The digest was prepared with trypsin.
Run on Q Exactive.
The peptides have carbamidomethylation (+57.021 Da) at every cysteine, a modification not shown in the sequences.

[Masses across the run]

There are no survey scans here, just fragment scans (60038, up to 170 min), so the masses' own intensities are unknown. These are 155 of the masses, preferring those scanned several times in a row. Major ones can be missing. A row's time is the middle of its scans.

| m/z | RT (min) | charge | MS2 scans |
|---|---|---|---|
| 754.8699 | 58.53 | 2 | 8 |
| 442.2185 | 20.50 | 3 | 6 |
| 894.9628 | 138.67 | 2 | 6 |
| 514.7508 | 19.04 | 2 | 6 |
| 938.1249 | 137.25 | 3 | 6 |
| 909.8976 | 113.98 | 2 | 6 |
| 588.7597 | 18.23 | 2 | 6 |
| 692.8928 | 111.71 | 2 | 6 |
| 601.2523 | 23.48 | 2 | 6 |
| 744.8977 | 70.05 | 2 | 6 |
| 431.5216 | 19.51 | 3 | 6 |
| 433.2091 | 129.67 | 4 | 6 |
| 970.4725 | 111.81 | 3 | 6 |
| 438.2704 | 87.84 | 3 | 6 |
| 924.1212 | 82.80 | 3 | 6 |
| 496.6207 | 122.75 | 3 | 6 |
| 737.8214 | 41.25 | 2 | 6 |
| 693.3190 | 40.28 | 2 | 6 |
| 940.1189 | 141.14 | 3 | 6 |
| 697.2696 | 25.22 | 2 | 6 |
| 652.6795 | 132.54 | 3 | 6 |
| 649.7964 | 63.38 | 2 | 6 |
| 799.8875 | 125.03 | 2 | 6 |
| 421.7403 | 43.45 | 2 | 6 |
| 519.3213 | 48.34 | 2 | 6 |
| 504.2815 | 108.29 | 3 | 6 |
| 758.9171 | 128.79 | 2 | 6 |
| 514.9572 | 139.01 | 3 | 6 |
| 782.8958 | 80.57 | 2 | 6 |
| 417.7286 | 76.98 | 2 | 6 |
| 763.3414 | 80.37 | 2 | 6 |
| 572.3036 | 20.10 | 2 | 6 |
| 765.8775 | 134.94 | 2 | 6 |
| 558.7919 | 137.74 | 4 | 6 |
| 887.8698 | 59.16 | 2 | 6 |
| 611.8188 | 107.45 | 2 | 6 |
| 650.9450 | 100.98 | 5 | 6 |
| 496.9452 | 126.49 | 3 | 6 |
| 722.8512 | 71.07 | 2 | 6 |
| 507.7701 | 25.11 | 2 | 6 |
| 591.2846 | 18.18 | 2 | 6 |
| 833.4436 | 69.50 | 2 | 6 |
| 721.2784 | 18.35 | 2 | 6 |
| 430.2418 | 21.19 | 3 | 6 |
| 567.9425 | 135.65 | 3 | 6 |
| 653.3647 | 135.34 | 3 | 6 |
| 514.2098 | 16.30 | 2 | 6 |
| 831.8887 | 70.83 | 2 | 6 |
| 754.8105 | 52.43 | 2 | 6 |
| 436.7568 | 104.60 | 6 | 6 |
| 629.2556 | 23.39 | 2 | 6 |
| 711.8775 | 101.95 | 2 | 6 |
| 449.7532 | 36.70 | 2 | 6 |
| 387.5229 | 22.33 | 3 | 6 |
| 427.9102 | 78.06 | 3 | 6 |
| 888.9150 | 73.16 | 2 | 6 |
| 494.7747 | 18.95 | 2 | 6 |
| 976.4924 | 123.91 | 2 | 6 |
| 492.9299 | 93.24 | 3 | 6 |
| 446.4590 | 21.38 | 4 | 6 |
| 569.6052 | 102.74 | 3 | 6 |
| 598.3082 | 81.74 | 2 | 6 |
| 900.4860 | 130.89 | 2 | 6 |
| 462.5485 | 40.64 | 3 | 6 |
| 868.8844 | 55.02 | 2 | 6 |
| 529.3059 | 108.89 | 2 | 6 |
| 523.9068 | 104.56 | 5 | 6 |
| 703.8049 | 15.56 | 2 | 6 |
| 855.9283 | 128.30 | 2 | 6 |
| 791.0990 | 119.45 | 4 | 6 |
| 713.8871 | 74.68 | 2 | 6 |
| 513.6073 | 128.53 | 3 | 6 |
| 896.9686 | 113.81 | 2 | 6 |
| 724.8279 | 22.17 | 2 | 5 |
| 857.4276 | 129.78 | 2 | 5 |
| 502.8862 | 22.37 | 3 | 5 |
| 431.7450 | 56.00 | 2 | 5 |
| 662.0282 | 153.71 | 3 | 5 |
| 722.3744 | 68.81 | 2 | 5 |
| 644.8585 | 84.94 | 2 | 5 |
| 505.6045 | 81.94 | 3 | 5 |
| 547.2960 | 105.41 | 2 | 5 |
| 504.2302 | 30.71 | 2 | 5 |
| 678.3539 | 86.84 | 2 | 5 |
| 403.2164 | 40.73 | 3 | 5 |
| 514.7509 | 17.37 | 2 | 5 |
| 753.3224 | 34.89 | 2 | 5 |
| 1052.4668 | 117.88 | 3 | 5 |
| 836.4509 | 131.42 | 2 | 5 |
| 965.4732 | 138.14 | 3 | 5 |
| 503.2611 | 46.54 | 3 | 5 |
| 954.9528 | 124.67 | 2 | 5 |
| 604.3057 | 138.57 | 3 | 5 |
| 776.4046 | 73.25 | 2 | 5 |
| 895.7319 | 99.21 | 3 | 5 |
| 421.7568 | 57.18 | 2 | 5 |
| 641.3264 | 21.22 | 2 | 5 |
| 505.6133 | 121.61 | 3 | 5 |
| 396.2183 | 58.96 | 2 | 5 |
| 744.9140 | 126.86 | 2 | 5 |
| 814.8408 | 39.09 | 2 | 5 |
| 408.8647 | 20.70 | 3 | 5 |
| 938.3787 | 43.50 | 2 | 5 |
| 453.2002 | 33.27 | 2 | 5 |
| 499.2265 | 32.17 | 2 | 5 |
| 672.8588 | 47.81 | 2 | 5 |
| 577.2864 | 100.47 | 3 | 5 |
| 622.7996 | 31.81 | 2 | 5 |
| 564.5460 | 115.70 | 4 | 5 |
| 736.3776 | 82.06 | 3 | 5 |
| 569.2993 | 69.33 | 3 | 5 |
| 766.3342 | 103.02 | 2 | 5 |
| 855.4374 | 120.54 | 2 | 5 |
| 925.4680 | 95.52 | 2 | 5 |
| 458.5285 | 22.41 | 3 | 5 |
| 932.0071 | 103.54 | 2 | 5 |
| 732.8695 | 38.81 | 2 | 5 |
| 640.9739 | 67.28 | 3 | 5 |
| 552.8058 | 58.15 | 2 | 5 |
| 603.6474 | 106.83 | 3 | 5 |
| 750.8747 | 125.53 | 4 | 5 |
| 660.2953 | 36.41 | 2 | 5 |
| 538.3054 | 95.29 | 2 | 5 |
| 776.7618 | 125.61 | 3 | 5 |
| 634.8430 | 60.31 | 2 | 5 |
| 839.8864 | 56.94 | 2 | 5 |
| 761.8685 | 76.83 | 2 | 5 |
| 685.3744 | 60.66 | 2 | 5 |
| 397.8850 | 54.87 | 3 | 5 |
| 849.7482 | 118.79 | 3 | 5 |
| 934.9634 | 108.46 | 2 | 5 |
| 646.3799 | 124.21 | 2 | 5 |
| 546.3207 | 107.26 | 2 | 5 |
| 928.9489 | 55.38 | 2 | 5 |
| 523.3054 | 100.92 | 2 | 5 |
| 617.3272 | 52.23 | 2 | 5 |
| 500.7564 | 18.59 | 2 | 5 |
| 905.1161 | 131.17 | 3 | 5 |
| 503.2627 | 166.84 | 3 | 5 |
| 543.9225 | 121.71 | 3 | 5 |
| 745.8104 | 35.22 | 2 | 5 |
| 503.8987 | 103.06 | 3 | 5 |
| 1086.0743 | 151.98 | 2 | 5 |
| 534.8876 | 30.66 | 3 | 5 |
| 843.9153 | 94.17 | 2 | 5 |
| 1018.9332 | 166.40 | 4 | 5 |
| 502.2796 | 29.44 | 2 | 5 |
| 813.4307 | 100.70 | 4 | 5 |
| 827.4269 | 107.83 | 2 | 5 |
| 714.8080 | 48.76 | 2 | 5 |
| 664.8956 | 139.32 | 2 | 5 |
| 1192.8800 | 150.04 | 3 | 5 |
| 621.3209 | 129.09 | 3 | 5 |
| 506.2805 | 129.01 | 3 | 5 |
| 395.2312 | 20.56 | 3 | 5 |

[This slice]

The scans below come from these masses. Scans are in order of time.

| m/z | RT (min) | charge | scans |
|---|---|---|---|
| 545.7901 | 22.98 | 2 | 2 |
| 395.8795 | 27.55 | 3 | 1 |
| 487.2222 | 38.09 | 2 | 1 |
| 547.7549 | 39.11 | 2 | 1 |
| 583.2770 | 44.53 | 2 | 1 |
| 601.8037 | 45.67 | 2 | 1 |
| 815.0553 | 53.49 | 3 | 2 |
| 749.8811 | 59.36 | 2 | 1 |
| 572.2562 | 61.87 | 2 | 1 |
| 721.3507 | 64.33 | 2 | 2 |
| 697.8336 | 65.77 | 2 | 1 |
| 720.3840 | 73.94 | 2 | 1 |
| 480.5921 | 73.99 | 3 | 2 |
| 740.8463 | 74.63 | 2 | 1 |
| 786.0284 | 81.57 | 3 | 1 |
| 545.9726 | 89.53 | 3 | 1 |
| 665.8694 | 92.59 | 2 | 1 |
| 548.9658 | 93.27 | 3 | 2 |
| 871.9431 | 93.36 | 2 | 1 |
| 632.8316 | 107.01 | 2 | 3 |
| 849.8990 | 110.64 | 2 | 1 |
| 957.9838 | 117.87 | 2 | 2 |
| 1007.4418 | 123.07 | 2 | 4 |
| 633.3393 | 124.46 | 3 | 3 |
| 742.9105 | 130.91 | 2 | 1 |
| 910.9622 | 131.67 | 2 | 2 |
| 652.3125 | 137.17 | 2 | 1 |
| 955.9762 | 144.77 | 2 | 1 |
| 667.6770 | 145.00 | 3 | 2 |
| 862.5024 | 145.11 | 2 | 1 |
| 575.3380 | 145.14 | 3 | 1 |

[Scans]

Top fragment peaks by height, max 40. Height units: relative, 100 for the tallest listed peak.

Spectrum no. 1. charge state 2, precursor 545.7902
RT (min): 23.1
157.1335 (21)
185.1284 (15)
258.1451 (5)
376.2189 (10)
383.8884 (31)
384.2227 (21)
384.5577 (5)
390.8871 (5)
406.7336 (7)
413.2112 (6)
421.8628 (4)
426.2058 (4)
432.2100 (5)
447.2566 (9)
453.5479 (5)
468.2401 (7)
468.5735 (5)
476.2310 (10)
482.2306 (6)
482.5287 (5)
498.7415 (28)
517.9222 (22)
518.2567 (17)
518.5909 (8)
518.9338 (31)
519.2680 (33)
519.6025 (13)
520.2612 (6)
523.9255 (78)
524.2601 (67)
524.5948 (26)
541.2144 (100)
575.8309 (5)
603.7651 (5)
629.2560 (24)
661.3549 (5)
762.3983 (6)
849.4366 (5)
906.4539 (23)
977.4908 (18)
Marked peaks:
  376.2189 y3 +TQK
  447.2566 y4 +A
  661.3549 y6 +DV
  762.3983 y7 +T
  849.4366 y8 +S
  906.4539 y9 +G
  977.4908 y10 +A
  185.1284 b2 +IA
  258.1451 y2-NH3
  157.1335 a2
First choice: IAGSTDVATQK
Probability correct: 99%

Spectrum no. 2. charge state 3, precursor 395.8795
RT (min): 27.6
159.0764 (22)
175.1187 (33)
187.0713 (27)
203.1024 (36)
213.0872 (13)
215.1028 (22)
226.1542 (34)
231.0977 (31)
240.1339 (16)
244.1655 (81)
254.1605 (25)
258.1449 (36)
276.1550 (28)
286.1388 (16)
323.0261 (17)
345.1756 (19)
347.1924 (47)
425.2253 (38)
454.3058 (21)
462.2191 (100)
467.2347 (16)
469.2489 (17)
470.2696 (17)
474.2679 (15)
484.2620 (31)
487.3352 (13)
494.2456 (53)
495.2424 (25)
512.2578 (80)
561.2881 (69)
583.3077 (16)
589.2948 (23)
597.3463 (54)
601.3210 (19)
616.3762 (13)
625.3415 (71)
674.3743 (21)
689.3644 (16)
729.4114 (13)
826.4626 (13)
Marked peaks:
  276.1550 y2 +EK
  347.1924 y3 +A
  462.2191 y4 +D
  561.2881 y5 +V
  674.3743 y6 +L
  254.1605 b2 +RP
  425.2253 b4 +NG
  512.2578 b5 +S
  625.3415 b6 +L
  258.1449 y2-H2O
  494.2456 b5-H2O
  484.2620 a5
  597.3463 a6
  159.0764 internal DA-CO
  187.0713 internal DA
  215.1028 internal VD
  286.1388 internal VDA
First choice: RPNGSLVDAEK
Probability correct: 99%

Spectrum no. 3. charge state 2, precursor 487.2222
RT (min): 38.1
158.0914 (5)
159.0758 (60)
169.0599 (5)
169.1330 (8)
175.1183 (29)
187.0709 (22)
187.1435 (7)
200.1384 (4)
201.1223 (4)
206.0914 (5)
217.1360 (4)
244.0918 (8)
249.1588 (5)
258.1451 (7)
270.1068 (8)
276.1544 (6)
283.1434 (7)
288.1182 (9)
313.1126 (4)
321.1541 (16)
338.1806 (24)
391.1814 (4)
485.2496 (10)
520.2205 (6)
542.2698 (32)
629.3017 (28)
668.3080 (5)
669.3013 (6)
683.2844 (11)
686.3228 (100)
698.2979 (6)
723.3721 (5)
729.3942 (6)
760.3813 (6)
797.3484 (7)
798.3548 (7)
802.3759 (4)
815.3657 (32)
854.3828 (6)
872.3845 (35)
Marked peaks:
  175.1183 y1 +R
  338.1806 y2 +Y
  485.2496 y3 +F
  542.2698 y4 +G
  629.3017 y5 +S
  686.3228 y6 +G
  815.3657 y7 +E
  872.3845 y8 +G
  159.0758 b2 +TG
  288.1182 b3 +E
  158.0914 y1-NH3
  321.1541 y2-NH3
  668.3080 y6-H2O
  669.3013 y6-NH3
  797.3484 y7-H2O
  854.3828 y8-H2O
  270.1068 b3-H2O
  169.0599 internal GE-H2O
  187.0709 internal GE
  244.0918 internal GEG
  798.3548 y7-H2O isotope
First choice: TGEGSGFYR
Probability correct: 99%

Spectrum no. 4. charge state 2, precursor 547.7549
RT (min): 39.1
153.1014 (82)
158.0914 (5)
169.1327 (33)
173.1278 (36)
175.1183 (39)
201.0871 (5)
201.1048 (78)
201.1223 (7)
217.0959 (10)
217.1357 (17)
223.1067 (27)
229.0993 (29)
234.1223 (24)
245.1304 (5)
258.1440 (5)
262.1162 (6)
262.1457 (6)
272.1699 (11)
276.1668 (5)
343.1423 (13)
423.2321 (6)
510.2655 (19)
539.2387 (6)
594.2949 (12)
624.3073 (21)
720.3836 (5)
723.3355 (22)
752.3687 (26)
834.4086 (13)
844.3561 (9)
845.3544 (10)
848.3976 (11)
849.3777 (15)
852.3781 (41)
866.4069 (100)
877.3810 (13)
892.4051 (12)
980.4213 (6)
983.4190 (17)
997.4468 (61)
Marked peaks:
  175.1183 y1 +R
  276.1668 y2 +T
  423.2321 y3 +F
  510.2655 y4 +S
  624.3073 y5 +N
  752.3687 y6 +Q
  866.4069 y7 +N
  997.4468 y8 +M
  229.0993 b2 +PM
  343.1423 b3 +N
  158.0914 y1-NH3
  848.3976 y7-H2O
  849.3777 y7-NH3
  980.4213 y8-NH3
  201.1048 a2
  539.2387 prec-NH3^2+
First choice: PMNQNSFTR
Probability correct: 99%

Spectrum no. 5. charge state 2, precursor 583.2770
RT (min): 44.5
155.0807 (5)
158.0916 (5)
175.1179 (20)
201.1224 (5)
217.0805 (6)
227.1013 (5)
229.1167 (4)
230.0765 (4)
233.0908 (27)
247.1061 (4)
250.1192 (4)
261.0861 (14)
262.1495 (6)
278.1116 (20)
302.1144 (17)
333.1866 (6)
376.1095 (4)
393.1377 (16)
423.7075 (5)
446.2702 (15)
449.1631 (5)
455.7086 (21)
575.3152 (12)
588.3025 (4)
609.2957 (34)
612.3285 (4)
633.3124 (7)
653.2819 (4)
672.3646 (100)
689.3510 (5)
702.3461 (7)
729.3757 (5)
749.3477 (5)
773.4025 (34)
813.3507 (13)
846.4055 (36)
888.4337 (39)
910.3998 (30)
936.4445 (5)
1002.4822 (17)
Marked peaks:
  175.1179 y1 +R
  262.1495 y2 +S
  333.1866 y3 +A
  446.2702 y4 +L
  575.3152 y5 +E
  672.3646 y6 +P
  888.4337 y8 +DT
  1002.4822 y9 +N
  278.1116 b2 +YN
  393.1377 b3 +D
  158.0916 y1-NH3
  261.0861 b2-NH3
  376.1095 b3-NH3
  250.1192 a2
  217.0805 internal DT
  227.1013 internal PE
  230.0765 internal ND
First choice: YNDTPELASR
Probability correct: 99%

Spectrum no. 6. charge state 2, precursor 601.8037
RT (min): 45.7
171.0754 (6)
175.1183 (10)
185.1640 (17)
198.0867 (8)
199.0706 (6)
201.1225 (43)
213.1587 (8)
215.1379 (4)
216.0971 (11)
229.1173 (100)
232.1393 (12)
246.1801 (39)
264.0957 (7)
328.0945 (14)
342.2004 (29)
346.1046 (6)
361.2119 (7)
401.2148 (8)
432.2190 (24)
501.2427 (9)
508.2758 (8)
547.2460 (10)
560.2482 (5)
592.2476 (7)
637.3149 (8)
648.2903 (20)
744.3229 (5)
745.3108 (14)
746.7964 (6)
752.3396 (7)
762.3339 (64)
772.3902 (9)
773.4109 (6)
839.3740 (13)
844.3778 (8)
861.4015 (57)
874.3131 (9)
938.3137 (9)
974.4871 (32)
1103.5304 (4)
Marked peaks:
  175.1183 y1 +R
  232.1393 y2 +G
  432.2190 y4 +AE
  547.2460 y5 +D
  648.2903 y6 +T
  762.3339 y7 +N
  861.4015 y8 +V
  974.4871 y9 +I
  1103.5304 y10 +E
  229.1173 b2 +VE
  342.2004 b3 +I
  744.3229 y7-H2O
  745.3108 y7-NH3
  844.3778 y8-NH3
  201.1225 a2
  185.1640 internal IV-CO
  198.0867 internal NT-H2O
  213.1587 internal IV
  216.0971 internal NT
First choice: VEIVNTDAEGR
Probability correct: 99%

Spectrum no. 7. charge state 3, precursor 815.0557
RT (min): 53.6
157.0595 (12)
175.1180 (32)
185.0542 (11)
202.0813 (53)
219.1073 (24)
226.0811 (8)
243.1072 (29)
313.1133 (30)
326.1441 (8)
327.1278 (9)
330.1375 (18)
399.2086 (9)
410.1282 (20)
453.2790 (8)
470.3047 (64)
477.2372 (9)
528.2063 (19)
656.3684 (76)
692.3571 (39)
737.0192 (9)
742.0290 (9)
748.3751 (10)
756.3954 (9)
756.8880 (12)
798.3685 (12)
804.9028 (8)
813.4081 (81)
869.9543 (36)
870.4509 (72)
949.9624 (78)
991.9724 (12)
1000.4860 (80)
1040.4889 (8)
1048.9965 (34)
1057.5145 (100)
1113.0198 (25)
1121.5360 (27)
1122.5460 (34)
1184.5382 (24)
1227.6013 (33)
Marked peaks:
  175.1180 y1 +R
  470.3047 y4 +PVV
  656.3684 y6 +GE
  1227.6013 y11
  692.3571 y12^2+ +R
  813.4081 y14^2+ +NQ
  869.9543 y15^2+ +I
  949.9624 y16^2+ +C
  1000.4860 y17^2+ +T
  1057.5145 y18^2+ +N
  1121.5360 y19^2+ +Q
  202.0813 b2 +SN
  330.1375 b3 +Q
  453.2790 y4-NH3
  804.9028 y14-NH3^2+
  991.9724 y17-NH3^2+
  1048.9965 y18-NH3^2+
  1113.0198 y19-NH3^2+
  185.0542 b2-NH3
  313.1133 b3-NH3
  528.2063 b5-NH3
  243.1072 internal NQ
  399.2086 internal NQR
  870.4509 y15^2+ isotope
First choice: SNQNTCINQRPTCNVGEPVVR
Probability correct: 99%

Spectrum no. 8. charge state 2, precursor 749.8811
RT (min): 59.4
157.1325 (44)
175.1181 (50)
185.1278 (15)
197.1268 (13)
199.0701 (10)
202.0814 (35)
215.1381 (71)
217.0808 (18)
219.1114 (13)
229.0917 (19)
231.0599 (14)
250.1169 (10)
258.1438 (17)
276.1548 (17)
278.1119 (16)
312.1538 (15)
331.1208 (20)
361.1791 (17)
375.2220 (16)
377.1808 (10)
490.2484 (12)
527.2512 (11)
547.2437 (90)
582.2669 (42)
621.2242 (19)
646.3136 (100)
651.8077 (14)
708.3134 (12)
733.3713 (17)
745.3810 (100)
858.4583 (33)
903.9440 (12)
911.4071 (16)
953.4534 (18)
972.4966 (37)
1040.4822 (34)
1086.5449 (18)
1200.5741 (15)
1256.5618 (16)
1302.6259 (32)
Marked peaks:
  175.1181 y1 +R
  361.1791 y3 +AD
  547.2437 y5 +GE
  646.3136 y6 +V
  745.3810 y7 +V
  858.4583 y8 +L
  972.4966 y9 +N
  1086.5449 y10 +N
  1200.5741 y11 +N
  185.1278 b2 +AI
  527.2512 b5 +NNN
  157.1325 a2
  229.0917 internal NN
First choice: AINNNNLVVGEADR
Probability correct: 99%

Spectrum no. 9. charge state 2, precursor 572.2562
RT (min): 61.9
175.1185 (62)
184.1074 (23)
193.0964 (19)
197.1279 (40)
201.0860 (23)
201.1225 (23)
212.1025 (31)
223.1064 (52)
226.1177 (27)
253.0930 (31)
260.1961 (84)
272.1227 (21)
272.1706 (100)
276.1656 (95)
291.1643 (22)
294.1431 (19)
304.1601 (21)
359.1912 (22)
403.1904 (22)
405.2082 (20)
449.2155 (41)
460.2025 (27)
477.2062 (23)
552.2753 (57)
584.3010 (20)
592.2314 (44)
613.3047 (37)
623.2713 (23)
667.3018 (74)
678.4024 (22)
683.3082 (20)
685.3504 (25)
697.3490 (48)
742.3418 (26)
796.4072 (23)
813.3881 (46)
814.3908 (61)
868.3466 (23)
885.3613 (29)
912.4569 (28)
Marked peaks:
  175.1185 y1 +R
  276.1656 y2 +T
  405.2082 y3 +E
  552.2753 y4 +F
  667.3018 y5 +D
  477.2062 b4
  592.2314 b5 +D
  868.3466 b7 +FE
  197.1279 a2
  449.2155 a4
First choice: (pyro)-QIDHDFETR
Probability correct: 99%

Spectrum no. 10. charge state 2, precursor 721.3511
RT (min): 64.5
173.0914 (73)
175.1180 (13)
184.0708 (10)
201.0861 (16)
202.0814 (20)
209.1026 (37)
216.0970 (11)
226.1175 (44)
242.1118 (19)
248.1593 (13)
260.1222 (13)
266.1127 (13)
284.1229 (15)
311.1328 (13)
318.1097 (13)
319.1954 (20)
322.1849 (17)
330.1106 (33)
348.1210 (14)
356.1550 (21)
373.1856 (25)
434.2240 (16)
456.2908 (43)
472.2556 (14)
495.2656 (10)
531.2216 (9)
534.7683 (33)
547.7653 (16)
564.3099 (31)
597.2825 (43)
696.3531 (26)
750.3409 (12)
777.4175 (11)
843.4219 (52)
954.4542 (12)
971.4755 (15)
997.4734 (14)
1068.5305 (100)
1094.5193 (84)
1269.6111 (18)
Marked peaks:
  248.1593 y2 +TK
  319.1954 y3 +A
  434.2240 y4 +D
  597.2825 y5 +Y
  696.3531 y6 +V
  843.4219 y7 +F
  971.4755 y8 +Q
  1068.5305 y9 +P
  534.7683 y9^2+
  1269.6111 y11 +SN
  173.0914 b2 +TA
  260.1222 b3 +S
  954.4542 y8-NH3
  242.1118 b3-H2O
  356.1550 b4-H2O
  184.0708 internal SN-H2O
  202.0814 internal SN
  226.1175 internal PQ
  373.1856 internal PQF
  472.2556 internal PQFV
  750.3409 internal PQFVYD
First choice: TASNPQFVYDATK
Probability correct: 99%

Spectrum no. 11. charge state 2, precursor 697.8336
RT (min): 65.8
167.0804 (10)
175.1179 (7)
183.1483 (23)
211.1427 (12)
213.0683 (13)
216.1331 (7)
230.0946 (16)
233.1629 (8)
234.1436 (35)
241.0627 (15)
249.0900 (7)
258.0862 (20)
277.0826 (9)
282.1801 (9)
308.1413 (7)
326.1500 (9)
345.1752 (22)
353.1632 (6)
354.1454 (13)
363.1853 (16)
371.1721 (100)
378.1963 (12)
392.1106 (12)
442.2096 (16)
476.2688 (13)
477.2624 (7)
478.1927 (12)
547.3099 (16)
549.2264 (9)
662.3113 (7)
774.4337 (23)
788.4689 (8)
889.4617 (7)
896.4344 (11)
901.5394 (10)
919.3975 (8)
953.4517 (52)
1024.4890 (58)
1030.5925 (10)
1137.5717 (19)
Marked peaks:
  234.1436 y2 +SK
  363.1853 y3 +E
  476.2688 y4 +I
  547.3099 y5 +A
  896.4344 y8 +GYE
  953.4517 y9 +G
  1024.4890 y10 +A
  1137.5717 y11 +I
  258.0862 b2 +CP
  371.1721 b3 +I
  442.2096 b4 +A
  919.3975 b9
  216.1331 y2-H2O
  345.1752 y3-H2O
  353.1632 b3-H2O
  230.0946 a2
  183.1483 internal PI-CO
  211.1427 internal PI
  282.1801 internal PIA
First choice: CPIAGGYEAIESK
Probability correct: 99%

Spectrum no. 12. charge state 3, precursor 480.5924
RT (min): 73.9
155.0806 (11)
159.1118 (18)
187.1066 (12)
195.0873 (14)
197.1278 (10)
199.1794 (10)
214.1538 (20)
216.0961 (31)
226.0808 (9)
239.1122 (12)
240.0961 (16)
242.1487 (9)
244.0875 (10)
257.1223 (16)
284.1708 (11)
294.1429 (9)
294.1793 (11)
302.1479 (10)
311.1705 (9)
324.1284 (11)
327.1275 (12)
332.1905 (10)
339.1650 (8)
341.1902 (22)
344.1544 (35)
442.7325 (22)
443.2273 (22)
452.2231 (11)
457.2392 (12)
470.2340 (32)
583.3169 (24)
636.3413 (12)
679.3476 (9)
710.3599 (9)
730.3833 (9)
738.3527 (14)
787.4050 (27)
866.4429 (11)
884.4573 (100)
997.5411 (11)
Marked peaks:
  284.1708 y2 +HK
  341.1902 y3 +G
  470.2340 y4 +E
  583.3169 y5 +I
  730.3833 y6 +F
  787.4050 y7 +G
  884.4573 y8 +P
  442.7325 y8^2+
  997.5411 y9 +L
  187.1066 b2 +VS
  443.2273 b4 +QQ
  452.2231 y4-H2O
  866.4429 y8-H2O
  159.1118 a2
  155.0806 internal PG
  195.0873 internal GH
  214.1538 internal QL-CO
  216.0961 internal SQ
  242.1487 internal QL
  257.1223 internal QQ
  302.1479 internal PGF
  324.1284 internal EGH
  344.1544 internal SQQ
  457.2392 internal SQQL
First choice: VSQQLPGFIEGHK
Probability correct: 99%

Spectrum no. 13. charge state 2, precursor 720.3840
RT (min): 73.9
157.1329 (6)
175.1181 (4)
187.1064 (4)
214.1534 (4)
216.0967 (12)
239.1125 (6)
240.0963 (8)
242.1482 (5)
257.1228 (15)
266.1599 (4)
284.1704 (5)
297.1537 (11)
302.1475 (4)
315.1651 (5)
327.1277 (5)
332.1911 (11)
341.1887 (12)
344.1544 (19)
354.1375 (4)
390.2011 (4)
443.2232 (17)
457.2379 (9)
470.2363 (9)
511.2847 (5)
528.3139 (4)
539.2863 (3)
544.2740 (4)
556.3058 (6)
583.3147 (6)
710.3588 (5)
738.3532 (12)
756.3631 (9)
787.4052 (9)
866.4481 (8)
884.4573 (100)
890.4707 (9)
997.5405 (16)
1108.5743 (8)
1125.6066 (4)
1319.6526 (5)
The same neutral mass as scan 12, in a different charge state and at about the same time. The peaks in common include scan 12's b4, y2, y3, y4, y5, y7, y8 and y9.
Marked peaks:
  284.1704 y2 +HK
  341.1887 y3 +G
  470.2363 y4 +E
  583.3147 y5 +I
  787.4052 y7 +GF
  884.4573 y8 +P
  997.5405 y9 +L
  1125.6066 y10 +Q
  187.1064 b2 +VS
  315.1651 b3 +Q
  443.2232 b4 +Q
  556.3058 b5 +L
  266.1599 y2-H2O
  866.4481 y8-H2O
  1108.5743 y10-NH3
  297.1537 b3-H2O
  528.3139 a5
  214.1534 internal QL-CO
  216.0967 internal SQ
  242.1482 internal QL
  257.1228 internal QQ
  302.1475 internal PGF
  344.1544 internal SQQ
  390.2011 internal FIE
  457.2379 internal SQQL
  544.2740 internal PGFIE
First choice: VSQQLPGFIEGHK
Probability correct: 99%

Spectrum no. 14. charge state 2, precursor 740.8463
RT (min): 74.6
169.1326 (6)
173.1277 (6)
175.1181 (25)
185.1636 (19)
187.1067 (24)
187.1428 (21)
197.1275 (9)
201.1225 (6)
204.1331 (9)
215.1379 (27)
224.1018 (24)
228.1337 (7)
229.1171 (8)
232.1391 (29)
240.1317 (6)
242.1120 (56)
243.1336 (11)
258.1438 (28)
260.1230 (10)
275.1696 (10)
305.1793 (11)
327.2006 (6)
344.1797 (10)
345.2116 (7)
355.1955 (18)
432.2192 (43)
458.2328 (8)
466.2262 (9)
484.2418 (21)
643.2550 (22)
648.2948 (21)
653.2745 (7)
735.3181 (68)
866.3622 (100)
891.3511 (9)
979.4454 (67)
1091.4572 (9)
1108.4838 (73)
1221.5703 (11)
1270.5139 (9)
Marked peaks:
  175.1181 y1 +R
  232.1391 y2 +G
  432.2192 y4 +AE
  648.2948 y6 +TD
  735.3181 y7 +S
  866.3622 y8 +M
  979.4454 y9 +I
  1108.4838 y10 +E
  1221.5703 y11 +I
  260.1230 b3 +GTT
  1091.4572 y10-NH3
  242.1120 b3-H2O
  355.1955 b4-H2O
  484.2418 b5-H2O
  187.1428 internal TI-CO
  197.1275 internal TI-H2O
  215.1379 internal TI
  243.1336 internal IE
  344.1797 internal TIE
First choice: GTTIEIMSTDAEGR
Probability correct: 90%

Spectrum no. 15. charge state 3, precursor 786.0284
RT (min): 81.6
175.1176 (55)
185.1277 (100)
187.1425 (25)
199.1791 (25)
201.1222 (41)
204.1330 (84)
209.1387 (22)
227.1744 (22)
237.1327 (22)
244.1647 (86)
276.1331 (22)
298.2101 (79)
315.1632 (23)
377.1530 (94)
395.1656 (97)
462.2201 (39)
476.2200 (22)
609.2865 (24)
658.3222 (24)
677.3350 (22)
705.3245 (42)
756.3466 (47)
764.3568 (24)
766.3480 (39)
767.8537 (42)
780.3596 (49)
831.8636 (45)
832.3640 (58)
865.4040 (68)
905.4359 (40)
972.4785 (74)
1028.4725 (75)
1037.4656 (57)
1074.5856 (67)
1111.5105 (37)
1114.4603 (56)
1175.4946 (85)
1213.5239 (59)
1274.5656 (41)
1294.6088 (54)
Marked peaks:
  204.1330 y2 +GK
  462.2201 y4 +EE
  609.2865 y5 +F
  756.3466 y6 +F
  1114.4603 y9 +NED
  1213.5239 y10 +V
  831.8636 y14^2+
  395.1656 b3 +EQH
  315.1632 y3-H2O
  972.4785 y17-H2O^2+
  377.1530 b3-H2O
  476.2200 b4-H2O
  677.3350 b6-NH3
  865.4040 b15-H2O^2+
  780.3596 prec-NH3^3+
  201.1222 internal SI
  209.1387 internal HV-CO
  237.1327 internal HV
  832.3640 y14^2+ isotope
First choice: EQHVSIPSHQVNEDFFEEGK
Probability correct: 90%

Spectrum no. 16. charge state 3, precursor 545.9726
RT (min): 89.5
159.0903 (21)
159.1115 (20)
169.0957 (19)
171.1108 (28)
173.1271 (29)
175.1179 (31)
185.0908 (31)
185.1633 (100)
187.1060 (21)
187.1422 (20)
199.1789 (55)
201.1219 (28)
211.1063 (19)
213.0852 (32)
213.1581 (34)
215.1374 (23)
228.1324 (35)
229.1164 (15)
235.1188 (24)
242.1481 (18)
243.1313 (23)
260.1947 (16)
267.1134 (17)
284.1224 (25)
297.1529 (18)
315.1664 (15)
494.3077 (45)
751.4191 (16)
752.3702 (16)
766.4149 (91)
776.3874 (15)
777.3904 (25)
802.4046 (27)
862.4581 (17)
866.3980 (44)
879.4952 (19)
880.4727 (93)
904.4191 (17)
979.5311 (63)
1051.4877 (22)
Marked peaks:
  260.1947 y2 +IK
  494.3077 y4 +PH
  766.4149 y7 +GNT
  879.4952 y8 +I
  228.1324 b2 +VQ
  315.1664 b3 +S
  211.1063 b2-NH3
  297.1529 b3-H2O
First choice: VQSVLETIGNTPHIK
Probability correct: 90%

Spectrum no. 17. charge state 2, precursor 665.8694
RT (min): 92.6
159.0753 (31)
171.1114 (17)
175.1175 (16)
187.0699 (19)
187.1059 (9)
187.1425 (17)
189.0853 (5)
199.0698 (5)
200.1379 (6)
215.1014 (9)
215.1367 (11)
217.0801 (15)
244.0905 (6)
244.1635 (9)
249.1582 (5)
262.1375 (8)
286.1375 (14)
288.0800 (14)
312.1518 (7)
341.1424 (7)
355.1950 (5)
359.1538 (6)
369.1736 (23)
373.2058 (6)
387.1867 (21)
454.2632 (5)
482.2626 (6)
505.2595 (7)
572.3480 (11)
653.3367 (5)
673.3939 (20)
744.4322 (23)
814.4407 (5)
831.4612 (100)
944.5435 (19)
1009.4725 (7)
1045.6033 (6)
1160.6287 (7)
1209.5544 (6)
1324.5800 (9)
Marked peaks:
  175.1175 y1 +R
  572.3480 y5
  673.3939 y6 +T
  744.4322 y7 +A
  831.4612 y8 +S
  944.5435 y9 +I
  1045.6033 y10 +T
  1160.6287 y11 +D
  171.1114 b2 +GL
  286.1375 b3 +D
  387.1867 b4 +T
  814.4407 y8-NH3
  369.1736 b4-H2O
  482.2626 b5-H2O
  159.0753 internal SA
  187.1425 internal TI-CO
  189.0853 internal DT-CO
  199.0698 internal DT-H2O
  215.1367 internal TI
  217.0801 internal DT
  373.2058 internal TISA
First choice: GLDTISATGNILR
Probability correct: 99%

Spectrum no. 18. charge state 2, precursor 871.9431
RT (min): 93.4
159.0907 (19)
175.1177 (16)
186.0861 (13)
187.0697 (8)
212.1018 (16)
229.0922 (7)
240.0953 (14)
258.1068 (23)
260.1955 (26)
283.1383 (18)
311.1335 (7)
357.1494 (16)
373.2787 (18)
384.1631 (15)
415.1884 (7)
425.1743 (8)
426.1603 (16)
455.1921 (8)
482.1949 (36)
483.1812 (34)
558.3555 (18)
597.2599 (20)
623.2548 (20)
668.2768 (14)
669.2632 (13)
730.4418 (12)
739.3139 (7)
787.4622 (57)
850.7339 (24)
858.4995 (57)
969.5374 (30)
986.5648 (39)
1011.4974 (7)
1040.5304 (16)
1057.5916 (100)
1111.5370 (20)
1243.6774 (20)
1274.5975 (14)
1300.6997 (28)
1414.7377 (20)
Marked peaks:
  260.1955 y2 +LK
  373.2787 y3 +L
  558.3555 y5 +NA
  730.4418 y7 +TA
  787.4622 y8 +G
  858.4995 y9 +A
  986.5648 y10 +Q
  1057.5916 y11 +A
  1243.6774 y12 +W
  1300.6997 y13 +G
  1414.7377 y14 +N
  187.0697 b2 +EG
  258.1068 b3 +A
  969.5374 y10-NH3
  240.0953 b3-H2O
  311.1335 b4-H2O
  425.1743 b5-H2O
  426.1603 b5-NH3
  482.1949 b6-H2O
  483.1812 b6-NH3
  668.2768 b7-H2O
  669.2632 b7-NH3
  739.3139 b8-H2O
  186.0861 internal AN
  159.0907 imm W
First choice: EGAANGWAQAGTANALLK
Probability correct: 99%

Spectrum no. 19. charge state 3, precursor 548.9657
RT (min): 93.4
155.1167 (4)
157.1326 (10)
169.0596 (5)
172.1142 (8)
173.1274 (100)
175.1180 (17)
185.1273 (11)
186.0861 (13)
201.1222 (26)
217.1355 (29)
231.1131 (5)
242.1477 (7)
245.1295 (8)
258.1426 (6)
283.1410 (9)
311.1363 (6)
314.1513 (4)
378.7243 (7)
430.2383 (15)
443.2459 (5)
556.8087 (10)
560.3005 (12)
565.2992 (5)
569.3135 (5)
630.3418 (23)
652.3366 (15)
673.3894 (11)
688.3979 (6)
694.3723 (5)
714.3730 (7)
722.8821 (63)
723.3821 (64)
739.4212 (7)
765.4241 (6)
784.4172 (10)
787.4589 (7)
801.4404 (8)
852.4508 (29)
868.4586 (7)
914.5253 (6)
Marked peaks:
  175.1180 y1 +R
  430.2383 y4 +PAS
  378.7243 y7^2+ +GIR
  443.2459 y8^2+ +E
  556.8087 y10^2+ +NL
  630.3418 y11^2+ +F
  694.3723 y12^2+ +Q
  722.8821 y13^2+ +G
  201.1222 b2 +SL
  258.1426 b3 +G
  569.3135 y5-NH3
  739.4212 y7-NH3
  868.4586 y8-NH3
  714.3730 y13-NH3^2+
  173.1274 a2
  186.0861 internal GQ
  723.3821 y13^2+ isotope
First choice: SLGQFNLEGIRPASR
Probability correct: 99%

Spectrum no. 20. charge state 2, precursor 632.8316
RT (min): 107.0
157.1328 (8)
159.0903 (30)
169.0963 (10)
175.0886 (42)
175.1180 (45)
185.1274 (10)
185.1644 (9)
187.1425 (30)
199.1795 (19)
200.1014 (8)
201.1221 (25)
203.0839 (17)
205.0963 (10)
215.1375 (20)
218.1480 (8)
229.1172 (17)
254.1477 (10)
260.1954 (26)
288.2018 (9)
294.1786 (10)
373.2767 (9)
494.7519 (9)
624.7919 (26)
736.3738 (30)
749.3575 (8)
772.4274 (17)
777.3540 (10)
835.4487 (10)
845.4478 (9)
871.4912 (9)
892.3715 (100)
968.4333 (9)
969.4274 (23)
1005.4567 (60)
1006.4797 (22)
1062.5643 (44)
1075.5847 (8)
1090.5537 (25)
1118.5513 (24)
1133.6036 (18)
Marked peaks:
  260.1954 y2 +IK
  373.2767 y3 +L
  736.3738 y6 +PE(na)D
  835.4487 y7 +V
  1062.5643 y10 +GGL
  1133.6036 y11 +A
  203.0839 b2 +MA
  777.3540 b8
  892.3715 b9 +D
  1005.4567 b10 +L
  1118.5513 b11 +I
  175.0886 a2
  749.3575 a8
  201.1221 internal DL-CO
  229.1172 internal DL
First choice: MAGGLVPEDLIK with a sodium ion in place of a proton (+21.982 Da); the site is not settled
Probability correct: 90%

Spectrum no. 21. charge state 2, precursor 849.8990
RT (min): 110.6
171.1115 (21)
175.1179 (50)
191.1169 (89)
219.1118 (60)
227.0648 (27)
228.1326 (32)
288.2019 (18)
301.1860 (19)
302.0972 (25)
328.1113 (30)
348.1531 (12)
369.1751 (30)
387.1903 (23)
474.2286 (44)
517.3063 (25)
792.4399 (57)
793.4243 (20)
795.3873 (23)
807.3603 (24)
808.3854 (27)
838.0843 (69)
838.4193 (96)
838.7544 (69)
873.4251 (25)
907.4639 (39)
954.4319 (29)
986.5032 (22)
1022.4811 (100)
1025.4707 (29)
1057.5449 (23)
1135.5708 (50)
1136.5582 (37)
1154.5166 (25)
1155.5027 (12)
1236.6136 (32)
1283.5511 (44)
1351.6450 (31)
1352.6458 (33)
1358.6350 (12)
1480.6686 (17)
Marked peaks:
  175.1179 y1 +R
  288.2019 y2 +L
  517.3063 y4 +TQ
  792.4399 y6 +FQ
  907.4639 y7 +D
  1022.4811 y8 +D
  1135.5708 y9 +I
  1236.6136 y10 +T
  1351.6450 y11 +D
  1480.6686 y12 +E
  219.1118 b2 +AF
  348.1531 b3 +E
  1283.5511 b11
  191.1169 a2
  1352.6458 y11 isotope
First choice: AFEDTIDDFQTQLR
Probability correct: 99%

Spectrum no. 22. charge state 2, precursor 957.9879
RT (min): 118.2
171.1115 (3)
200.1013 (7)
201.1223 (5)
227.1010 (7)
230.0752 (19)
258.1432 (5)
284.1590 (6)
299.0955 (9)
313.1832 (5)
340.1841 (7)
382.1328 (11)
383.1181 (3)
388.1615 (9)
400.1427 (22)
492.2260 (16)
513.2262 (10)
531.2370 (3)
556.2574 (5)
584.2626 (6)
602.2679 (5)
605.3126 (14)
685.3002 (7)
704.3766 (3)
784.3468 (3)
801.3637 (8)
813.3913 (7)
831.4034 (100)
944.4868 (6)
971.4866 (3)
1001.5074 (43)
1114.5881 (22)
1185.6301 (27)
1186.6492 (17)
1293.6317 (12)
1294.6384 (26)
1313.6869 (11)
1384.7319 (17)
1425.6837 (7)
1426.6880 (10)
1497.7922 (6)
Marked peaks:
  492.2260 y4
  605.3126 y5 +L
  831.4034 y7 +PE
  944.4868 y8 +I
  1001.5074 y9 +G
  1114.5881 y10 +I
  1185.6301 y11 +A
  1313.6869 y12 +Q
  1384.7319 y13 +A
  1497.7922 y14 +L
  230.0752 b2 +ND
  531.2370 b5 +STL
  602.2679 b6 +A
  801.3637 b8 +QA
  971.4866 b10 +IG
  258.1432 y2-H2O
  813.3913 y7-H2O
  299.0955 b3-H2O
  400.1427 b4-H2O
  513.2262 b5-H2O
  584.2626 b6-H2O
  784.3468 b8-NH3
  1293.6317 b13-NH3
  171.1115 internal IG
  200.1013 internal AQ
  201.1223 internal LS
  227.1010 internal PE
  313.1832 internal LAQ
  340.1841 internal IPE
  556.2574 internal PELSE
  685.3002 internal PELSEE
First choice: NDSTLAQAIGIPELSEEK
Probability correct: 99%

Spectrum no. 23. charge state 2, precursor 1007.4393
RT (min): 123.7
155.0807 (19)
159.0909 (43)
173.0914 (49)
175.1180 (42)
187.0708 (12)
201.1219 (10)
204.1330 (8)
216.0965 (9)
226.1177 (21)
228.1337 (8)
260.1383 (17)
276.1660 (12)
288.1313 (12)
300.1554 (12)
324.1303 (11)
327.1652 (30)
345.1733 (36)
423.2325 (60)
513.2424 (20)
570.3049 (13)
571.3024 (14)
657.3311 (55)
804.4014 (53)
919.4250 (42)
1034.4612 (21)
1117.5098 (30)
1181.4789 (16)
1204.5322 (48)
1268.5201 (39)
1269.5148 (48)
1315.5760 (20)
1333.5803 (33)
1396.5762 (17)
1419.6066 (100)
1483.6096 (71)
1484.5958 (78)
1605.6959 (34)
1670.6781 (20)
Marked peaks:
  175.1180 y1 +R
  276.1660 y2 +T
  423.2325 y3 +F
  570.3049 y4 +F
  657.3311 y5 +S
  804.4014 y6 +F
  919.4250 y7 +D
  1034.4612 y8 +D
  1181.4789 y9 +M(ox)
  1268.5201 y10 +S
  1396.5762 y11 +Q
  1483.6096 y12 +S
  173.0914 b2 +AT
  345.1733 b4 +AT
  1419.6066 y12-CH4SO
  1605.6959 y13-CH4SO
  155.0807 b2-H2O
  226.1177 b3-H2O
  327.1652 b4-H2O
  513.2424 b5-H2O
  216.0965 internal SQ
  260.1383 internal TW-CO
  288.1313 internal TW
  159.0909 imm W
  1269.5148 y10 isotope
First choice: ATATWSQSM(ox)DDFSFFTR
Probability correct: 99%

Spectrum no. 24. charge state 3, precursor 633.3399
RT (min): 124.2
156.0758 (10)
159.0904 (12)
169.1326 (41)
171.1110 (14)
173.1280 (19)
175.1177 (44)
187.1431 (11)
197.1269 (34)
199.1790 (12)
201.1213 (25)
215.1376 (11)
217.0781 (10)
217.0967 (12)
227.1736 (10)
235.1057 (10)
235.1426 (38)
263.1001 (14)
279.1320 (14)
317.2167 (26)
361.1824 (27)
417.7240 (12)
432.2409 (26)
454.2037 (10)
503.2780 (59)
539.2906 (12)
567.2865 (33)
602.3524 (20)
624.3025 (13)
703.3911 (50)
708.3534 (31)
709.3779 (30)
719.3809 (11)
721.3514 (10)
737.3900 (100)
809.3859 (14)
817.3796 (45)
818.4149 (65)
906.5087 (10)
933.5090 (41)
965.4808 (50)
Marked peaks:
  317.2167 y3 +AVK
  432.2409 y4 +D
  503.2780 y5 +A
  602.3524 y6 +V
  703.3911 y7 +T
  818.4149 y8 +D
  965.4808 y9 +F
  454.2037 b5
  567.2865 b6 +L
  624.3025 b7 +G
  737.3900 b8 +L
  417.7240 b9^2+ +P
  933.5090 b10 +V
  719.3809 b8-H2O
  539.2906 a6
  169.1326 internal PV-CO
  171.1110 internal LG
  173.1280 internal TV-CO
  197.1269 internal PV
  201.1213 internal TV
  217.0781 internal DT
  235.1057 internal FD-CO
  263.1001 internal FD
First choice: GGTTHLGLPVFDTVADAVK
Probability correct: 99%

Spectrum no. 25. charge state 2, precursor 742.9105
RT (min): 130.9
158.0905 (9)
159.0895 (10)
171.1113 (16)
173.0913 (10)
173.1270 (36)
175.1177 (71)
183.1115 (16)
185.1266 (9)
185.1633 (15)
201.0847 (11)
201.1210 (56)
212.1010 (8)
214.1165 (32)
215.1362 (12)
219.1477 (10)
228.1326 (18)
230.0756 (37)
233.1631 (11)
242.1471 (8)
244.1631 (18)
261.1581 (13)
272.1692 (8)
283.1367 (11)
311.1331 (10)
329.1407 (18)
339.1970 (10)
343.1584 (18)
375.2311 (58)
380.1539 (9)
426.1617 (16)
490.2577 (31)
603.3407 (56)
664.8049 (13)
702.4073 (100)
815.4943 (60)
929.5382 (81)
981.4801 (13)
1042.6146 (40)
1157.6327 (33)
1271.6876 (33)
Marked peaks:
  175.1177 y1 +R
  375.2311 y3 +SI
  490.2577 y4 +D
  603.3407 y5 +I
  702.4073 y6 +V
  815.4943 y7 +L
  929.5382 y8 +N
  1042.6146 y9 +L
  1157.6327 y10 +D
  1271.6876 y11 +N
  214.1165 b3 +GGV
  158.0905 y1-NH3
  311.1331 b4-NH3
  426.1617 b5-NH3
  173.1270 internal SI-CO
  183.1115 internal SI-H2O
  201.1210 internal SI
  228.1326 internal LN
  230.0756 internal ND
  329.1407 internal VND
  343.1584 internal NDL
First choice: GGVNDLNLVIDSIR
Probability correct: 90%

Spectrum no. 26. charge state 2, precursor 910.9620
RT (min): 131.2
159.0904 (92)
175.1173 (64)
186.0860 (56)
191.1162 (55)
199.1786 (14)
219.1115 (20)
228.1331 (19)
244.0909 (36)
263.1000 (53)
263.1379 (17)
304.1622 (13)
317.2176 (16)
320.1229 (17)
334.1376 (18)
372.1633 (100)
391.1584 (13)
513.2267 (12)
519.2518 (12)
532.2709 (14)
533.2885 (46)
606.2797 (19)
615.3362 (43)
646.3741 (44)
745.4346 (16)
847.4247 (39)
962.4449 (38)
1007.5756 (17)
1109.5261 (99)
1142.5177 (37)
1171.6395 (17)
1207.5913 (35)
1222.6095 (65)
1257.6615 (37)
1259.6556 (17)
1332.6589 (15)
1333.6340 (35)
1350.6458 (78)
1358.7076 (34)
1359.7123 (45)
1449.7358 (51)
Marked peaks:
  317.2176 y3 +GLK
  533.2885 y5 +TD
  646.3741 y6 +L
  745.4346 y7 +V
  1007.5756 y9 +YV
  1257.6615 y11 +SY
  1358.7076 y12 +T
  219.1115 b2 +AF
  334.1376 b3 +D
  391.1584 b4 +G
  191.1162 a2
  244.0909 internal DGA
  320.1229 internal FDG
  1359.7123 y12 isotope
First choice: AFDGATSYYVVLTDGLK selected as M+1
Probability correct: 99%

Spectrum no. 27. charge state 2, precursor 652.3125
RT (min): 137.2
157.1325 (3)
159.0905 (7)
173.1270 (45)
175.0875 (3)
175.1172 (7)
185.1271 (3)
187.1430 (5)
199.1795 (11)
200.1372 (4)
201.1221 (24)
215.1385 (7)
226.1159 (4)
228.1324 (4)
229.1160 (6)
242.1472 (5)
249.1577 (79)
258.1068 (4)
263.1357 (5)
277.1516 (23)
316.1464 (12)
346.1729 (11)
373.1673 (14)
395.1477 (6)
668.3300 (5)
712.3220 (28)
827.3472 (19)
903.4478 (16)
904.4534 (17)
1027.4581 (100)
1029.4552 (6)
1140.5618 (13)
Marked peaks:
  395.1477 y3 +PQE(na)
  712.3220 y6 +GFL
  827.3472 y7 +D
  1027.4581 y9 +SI
  277.1516 b2 +YL
  346.1729 b3-H2O
  249.1577 a2
  173.1270 internal LS-CO
  201.1221 internal LS
  226.1159 internal PQ
  229.1160 internal ID
  316.1464 internal SID
  373.1673 internal SIDG
First choice: YLSIDGFLPQE and a sodium ion in place of a proton (+21.982 Da), position not fixed by the fragments
Probability correct: 90%

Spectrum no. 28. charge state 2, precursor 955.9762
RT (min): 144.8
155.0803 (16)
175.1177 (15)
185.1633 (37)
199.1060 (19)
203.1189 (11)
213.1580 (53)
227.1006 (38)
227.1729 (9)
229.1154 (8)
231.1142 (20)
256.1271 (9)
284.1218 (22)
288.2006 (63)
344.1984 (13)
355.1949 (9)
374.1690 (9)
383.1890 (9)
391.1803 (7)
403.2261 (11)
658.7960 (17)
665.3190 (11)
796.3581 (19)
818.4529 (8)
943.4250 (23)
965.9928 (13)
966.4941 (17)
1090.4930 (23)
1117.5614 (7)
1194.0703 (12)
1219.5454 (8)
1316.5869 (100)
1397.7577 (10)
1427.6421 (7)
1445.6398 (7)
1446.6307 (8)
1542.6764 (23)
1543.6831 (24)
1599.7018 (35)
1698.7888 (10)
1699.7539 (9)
Marked peaks:
  175.1177 y1 +R
  288.2006 y2 +I
  403.2261 y3 +D
  665.3190 y5 +FD
  796.3581 y6 +M
  943.4250 y7 +F
  1090.4930 y8 +F
  1219.5454 y9 +E
  1316.5869 y10 +P
  658.7960 y10^2+
  1445.6398 y11 +E
  1542.6764 y12 +P
  1599.7018 y13 +G
  213.1580 b2 +VL
  185.1633 a2
  155.0803 internal GP
  199.1060 internal PE-CO
  227.1006 internal PE
  229.1154 internal DI
  284.1218 internal GPE
  374.1690 internal PEF
  383.1890 internal VGPE
  1446.6307 y11 isotope
  1543.6831 y12 isotope
First choice: VLVGPEPEFFMFDDIR
Probability correct: 90%

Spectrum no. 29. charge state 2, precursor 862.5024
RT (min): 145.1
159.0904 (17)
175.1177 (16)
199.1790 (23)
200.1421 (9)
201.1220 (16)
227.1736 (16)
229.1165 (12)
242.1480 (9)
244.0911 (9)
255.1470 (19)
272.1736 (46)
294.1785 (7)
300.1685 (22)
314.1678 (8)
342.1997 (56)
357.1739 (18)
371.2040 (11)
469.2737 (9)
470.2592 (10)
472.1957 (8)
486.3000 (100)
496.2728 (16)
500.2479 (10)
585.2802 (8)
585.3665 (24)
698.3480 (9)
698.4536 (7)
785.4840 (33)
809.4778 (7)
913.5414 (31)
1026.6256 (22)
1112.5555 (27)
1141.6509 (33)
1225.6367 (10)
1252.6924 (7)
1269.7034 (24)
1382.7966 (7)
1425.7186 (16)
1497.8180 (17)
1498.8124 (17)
Marked peaks:
  175.1177 y1 +R
  486.3000 y4 +PTL
  585.3665 y5 +V
  698.4536 y6 +L
  785.4840 y7 +S
  913.5414 y8 +Q
  1026.6256 y9 +L
  1141.6509 y10 +D
  1269.7034 y11 +Q
  1382.7966 y12 +L
  1497.8180 y13 +D
  227.1736 b2 +IL
  342.1997 b3 +D
  469.2737 y4-NH3
  1252.6924 y11-NH3
  199.1790 a2
  201.1220 internal SL
  229.1165 internal LD
  242.1480 internal LQ
  244.0911 internal QD
  357.1739 internal DLQ
  470.2592 internal LDLQ
  1498.8124 y13 isotope
First choice: ILDLQDLQSLVPTLR
Probability correct: 99%

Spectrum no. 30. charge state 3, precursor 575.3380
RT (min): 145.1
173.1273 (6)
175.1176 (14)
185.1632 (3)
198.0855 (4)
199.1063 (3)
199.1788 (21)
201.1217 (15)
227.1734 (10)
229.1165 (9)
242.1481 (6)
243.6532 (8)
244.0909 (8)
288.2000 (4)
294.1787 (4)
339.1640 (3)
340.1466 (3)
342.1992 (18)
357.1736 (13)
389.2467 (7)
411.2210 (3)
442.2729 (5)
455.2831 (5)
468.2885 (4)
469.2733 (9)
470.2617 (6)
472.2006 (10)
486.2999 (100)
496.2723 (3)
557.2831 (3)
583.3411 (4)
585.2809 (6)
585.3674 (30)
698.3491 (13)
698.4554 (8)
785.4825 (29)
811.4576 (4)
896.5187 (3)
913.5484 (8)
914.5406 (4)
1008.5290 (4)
The same neutral mass as scan 29, at another charge and at about the same time. Shared peaks include scan 29's b2, b3, y1, y4, y5, y6, y7 and y8.
Marked peaks:
  175.1176 y1 +R
  288.2000 y2 +L
  389.2467 y3 +T
  486.2999 y4 +P
  243.6532 y4^2+
  585.3674 y5 +V
  698.4554 y6 +L
  785.4825 y7 +S
  913.5484 y8 +Q
  227.1734 b2 +IL
  342.1992 b3 +D
  455.2831 b4 +L
  583.3411 b5 +Q
  811.4576 b7 +DL
  468.2885 y4-H2O
  469.2733 y4-NH3
  896.5187 y8-NH3
  1008.5290 b9-H2O
  199.1788 a2
  173.1273 internal SL-CO
  199.1063 internal PT
  201.1217 internal SL
  229.1165 internal LD
  242.1481 internal LQ
  244.0909 internal QD
  357.1736 internal DLQ
  472.2006 internal DLQD
First choice: ILDLQDLQSLVPTLR
Probability correct: 99%

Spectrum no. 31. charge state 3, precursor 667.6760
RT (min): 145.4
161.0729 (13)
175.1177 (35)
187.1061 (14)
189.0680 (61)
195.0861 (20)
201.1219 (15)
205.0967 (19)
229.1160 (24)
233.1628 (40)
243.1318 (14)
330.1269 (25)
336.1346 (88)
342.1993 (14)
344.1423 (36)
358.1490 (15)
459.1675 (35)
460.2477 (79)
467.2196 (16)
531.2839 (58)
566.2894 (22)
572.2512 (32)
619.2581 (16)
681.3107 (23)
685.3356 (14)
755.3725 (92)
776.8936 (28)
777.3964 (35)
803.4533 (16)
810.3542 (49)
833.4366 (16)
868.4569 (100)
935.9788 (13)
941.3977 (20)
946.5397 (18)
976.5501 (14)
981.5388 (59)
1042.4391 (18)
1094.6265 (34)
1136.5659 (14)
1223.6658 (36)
Marked peaks:
  175.1177 y1 +R
  460.2477 y4 +PST
  531.2839 y5 +A
  755.3725 y7 +SH
  868.4569 y8 +L
  981.5388 y9 +I
  1094.6265 y10 +L
  1223.6658 y11 +E
  776.8936 y14^2+ +DDV
  833.4366 y15^2+ +I
  189.0680 b2 +MG
  336.1346 b3 +F
  161.0729 a2
  201.1219 internal LS
  205.0967 internal GF
  229.1160 internal ID
  243.1318 internal EL
  330.1269 internal DDV
  342.1993 internal VEL
  344.1423 internal IDD
  459.1675 internal DDVE
  777.3964 y14^2+ isotope
First choice: MGFIDDVELILSHAPSTR
Probability correct: 99%

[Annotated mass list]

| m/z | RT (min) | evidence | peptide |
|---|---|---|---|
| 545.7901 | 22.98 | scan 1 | IAGSTDVATQK |
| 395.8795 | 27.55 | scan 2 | RPNGSLVDAEK |
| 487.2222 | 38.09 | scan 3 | TGEGSGFYR |
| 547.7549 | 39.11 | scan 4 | PMNQNSFTR |
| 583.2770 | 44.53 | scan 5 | YNDTPELASR |
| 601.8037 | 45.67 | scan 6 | VEIVNTDAEGR |
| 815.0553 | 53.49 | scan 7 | SNQNTCINQRPTCNVGEPVVR |
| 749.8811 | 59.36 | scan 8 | AINNNNLVVGEADR |
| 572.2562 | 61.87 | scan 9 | (pyro)-QIDHDFETR |
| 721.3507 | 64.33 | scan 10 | TASNPQFVYDATK |
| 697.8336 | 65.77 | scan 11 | CPIAGGYEAIESK |
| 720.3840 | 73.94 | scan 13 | VSQQLPGFIEGHK |
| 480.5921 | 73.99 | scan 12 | VSQQLPGFIEGHK |
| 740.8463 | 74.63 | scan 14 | GTTIEIMSTDAEGR |
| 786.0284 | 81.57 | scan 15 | EQHVSIPSHQVNEDFFEEGK |
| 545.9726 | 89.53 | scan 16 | VQSVLETIGNTPHIK |
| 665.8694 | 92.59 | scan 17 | GLDTISATGNILR |
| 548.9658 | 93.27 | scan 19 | SLGQFNLEGIRPASR |
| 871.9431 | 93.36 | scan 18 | EGAANGWAQAGTANALLK |
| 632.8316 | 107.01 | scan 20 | MAGGLVPEDLIK plus a sodium ion in place of a proton (+21.982 Da), site not determined |
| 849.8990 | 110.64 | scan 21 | AFEDTIDDFQTQLR |
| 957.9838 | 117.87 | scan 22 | NDSTLAQAIGIPELSEEK |
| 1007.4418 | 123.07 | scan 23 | ATATWSQSM(ox)DDFSFFTR |
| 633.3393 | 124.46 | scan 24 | GGTTHLGLPVFDTVADAVK |
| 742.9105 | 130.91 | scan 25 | GGVNDLNLVIDSIR |
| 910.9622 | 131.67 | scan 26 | AFDGATSYYVVLTDGLK selected as M+1 |
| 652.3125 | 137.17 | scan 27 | YLSIDGFLPQE, carrying a sodium ion in place of a proton (+21.982 Da) at an undetermined site |
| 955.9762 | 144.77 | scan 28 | VLVGPEPEFFMFDDIR |
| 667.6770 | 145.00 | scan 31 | MGFIDDVELILSHAPSTR |
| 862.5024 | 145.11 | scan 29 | ILDLQDLQSLVPTLR |
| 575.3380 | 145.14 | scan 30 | ILDLQDLQSLVPTLR |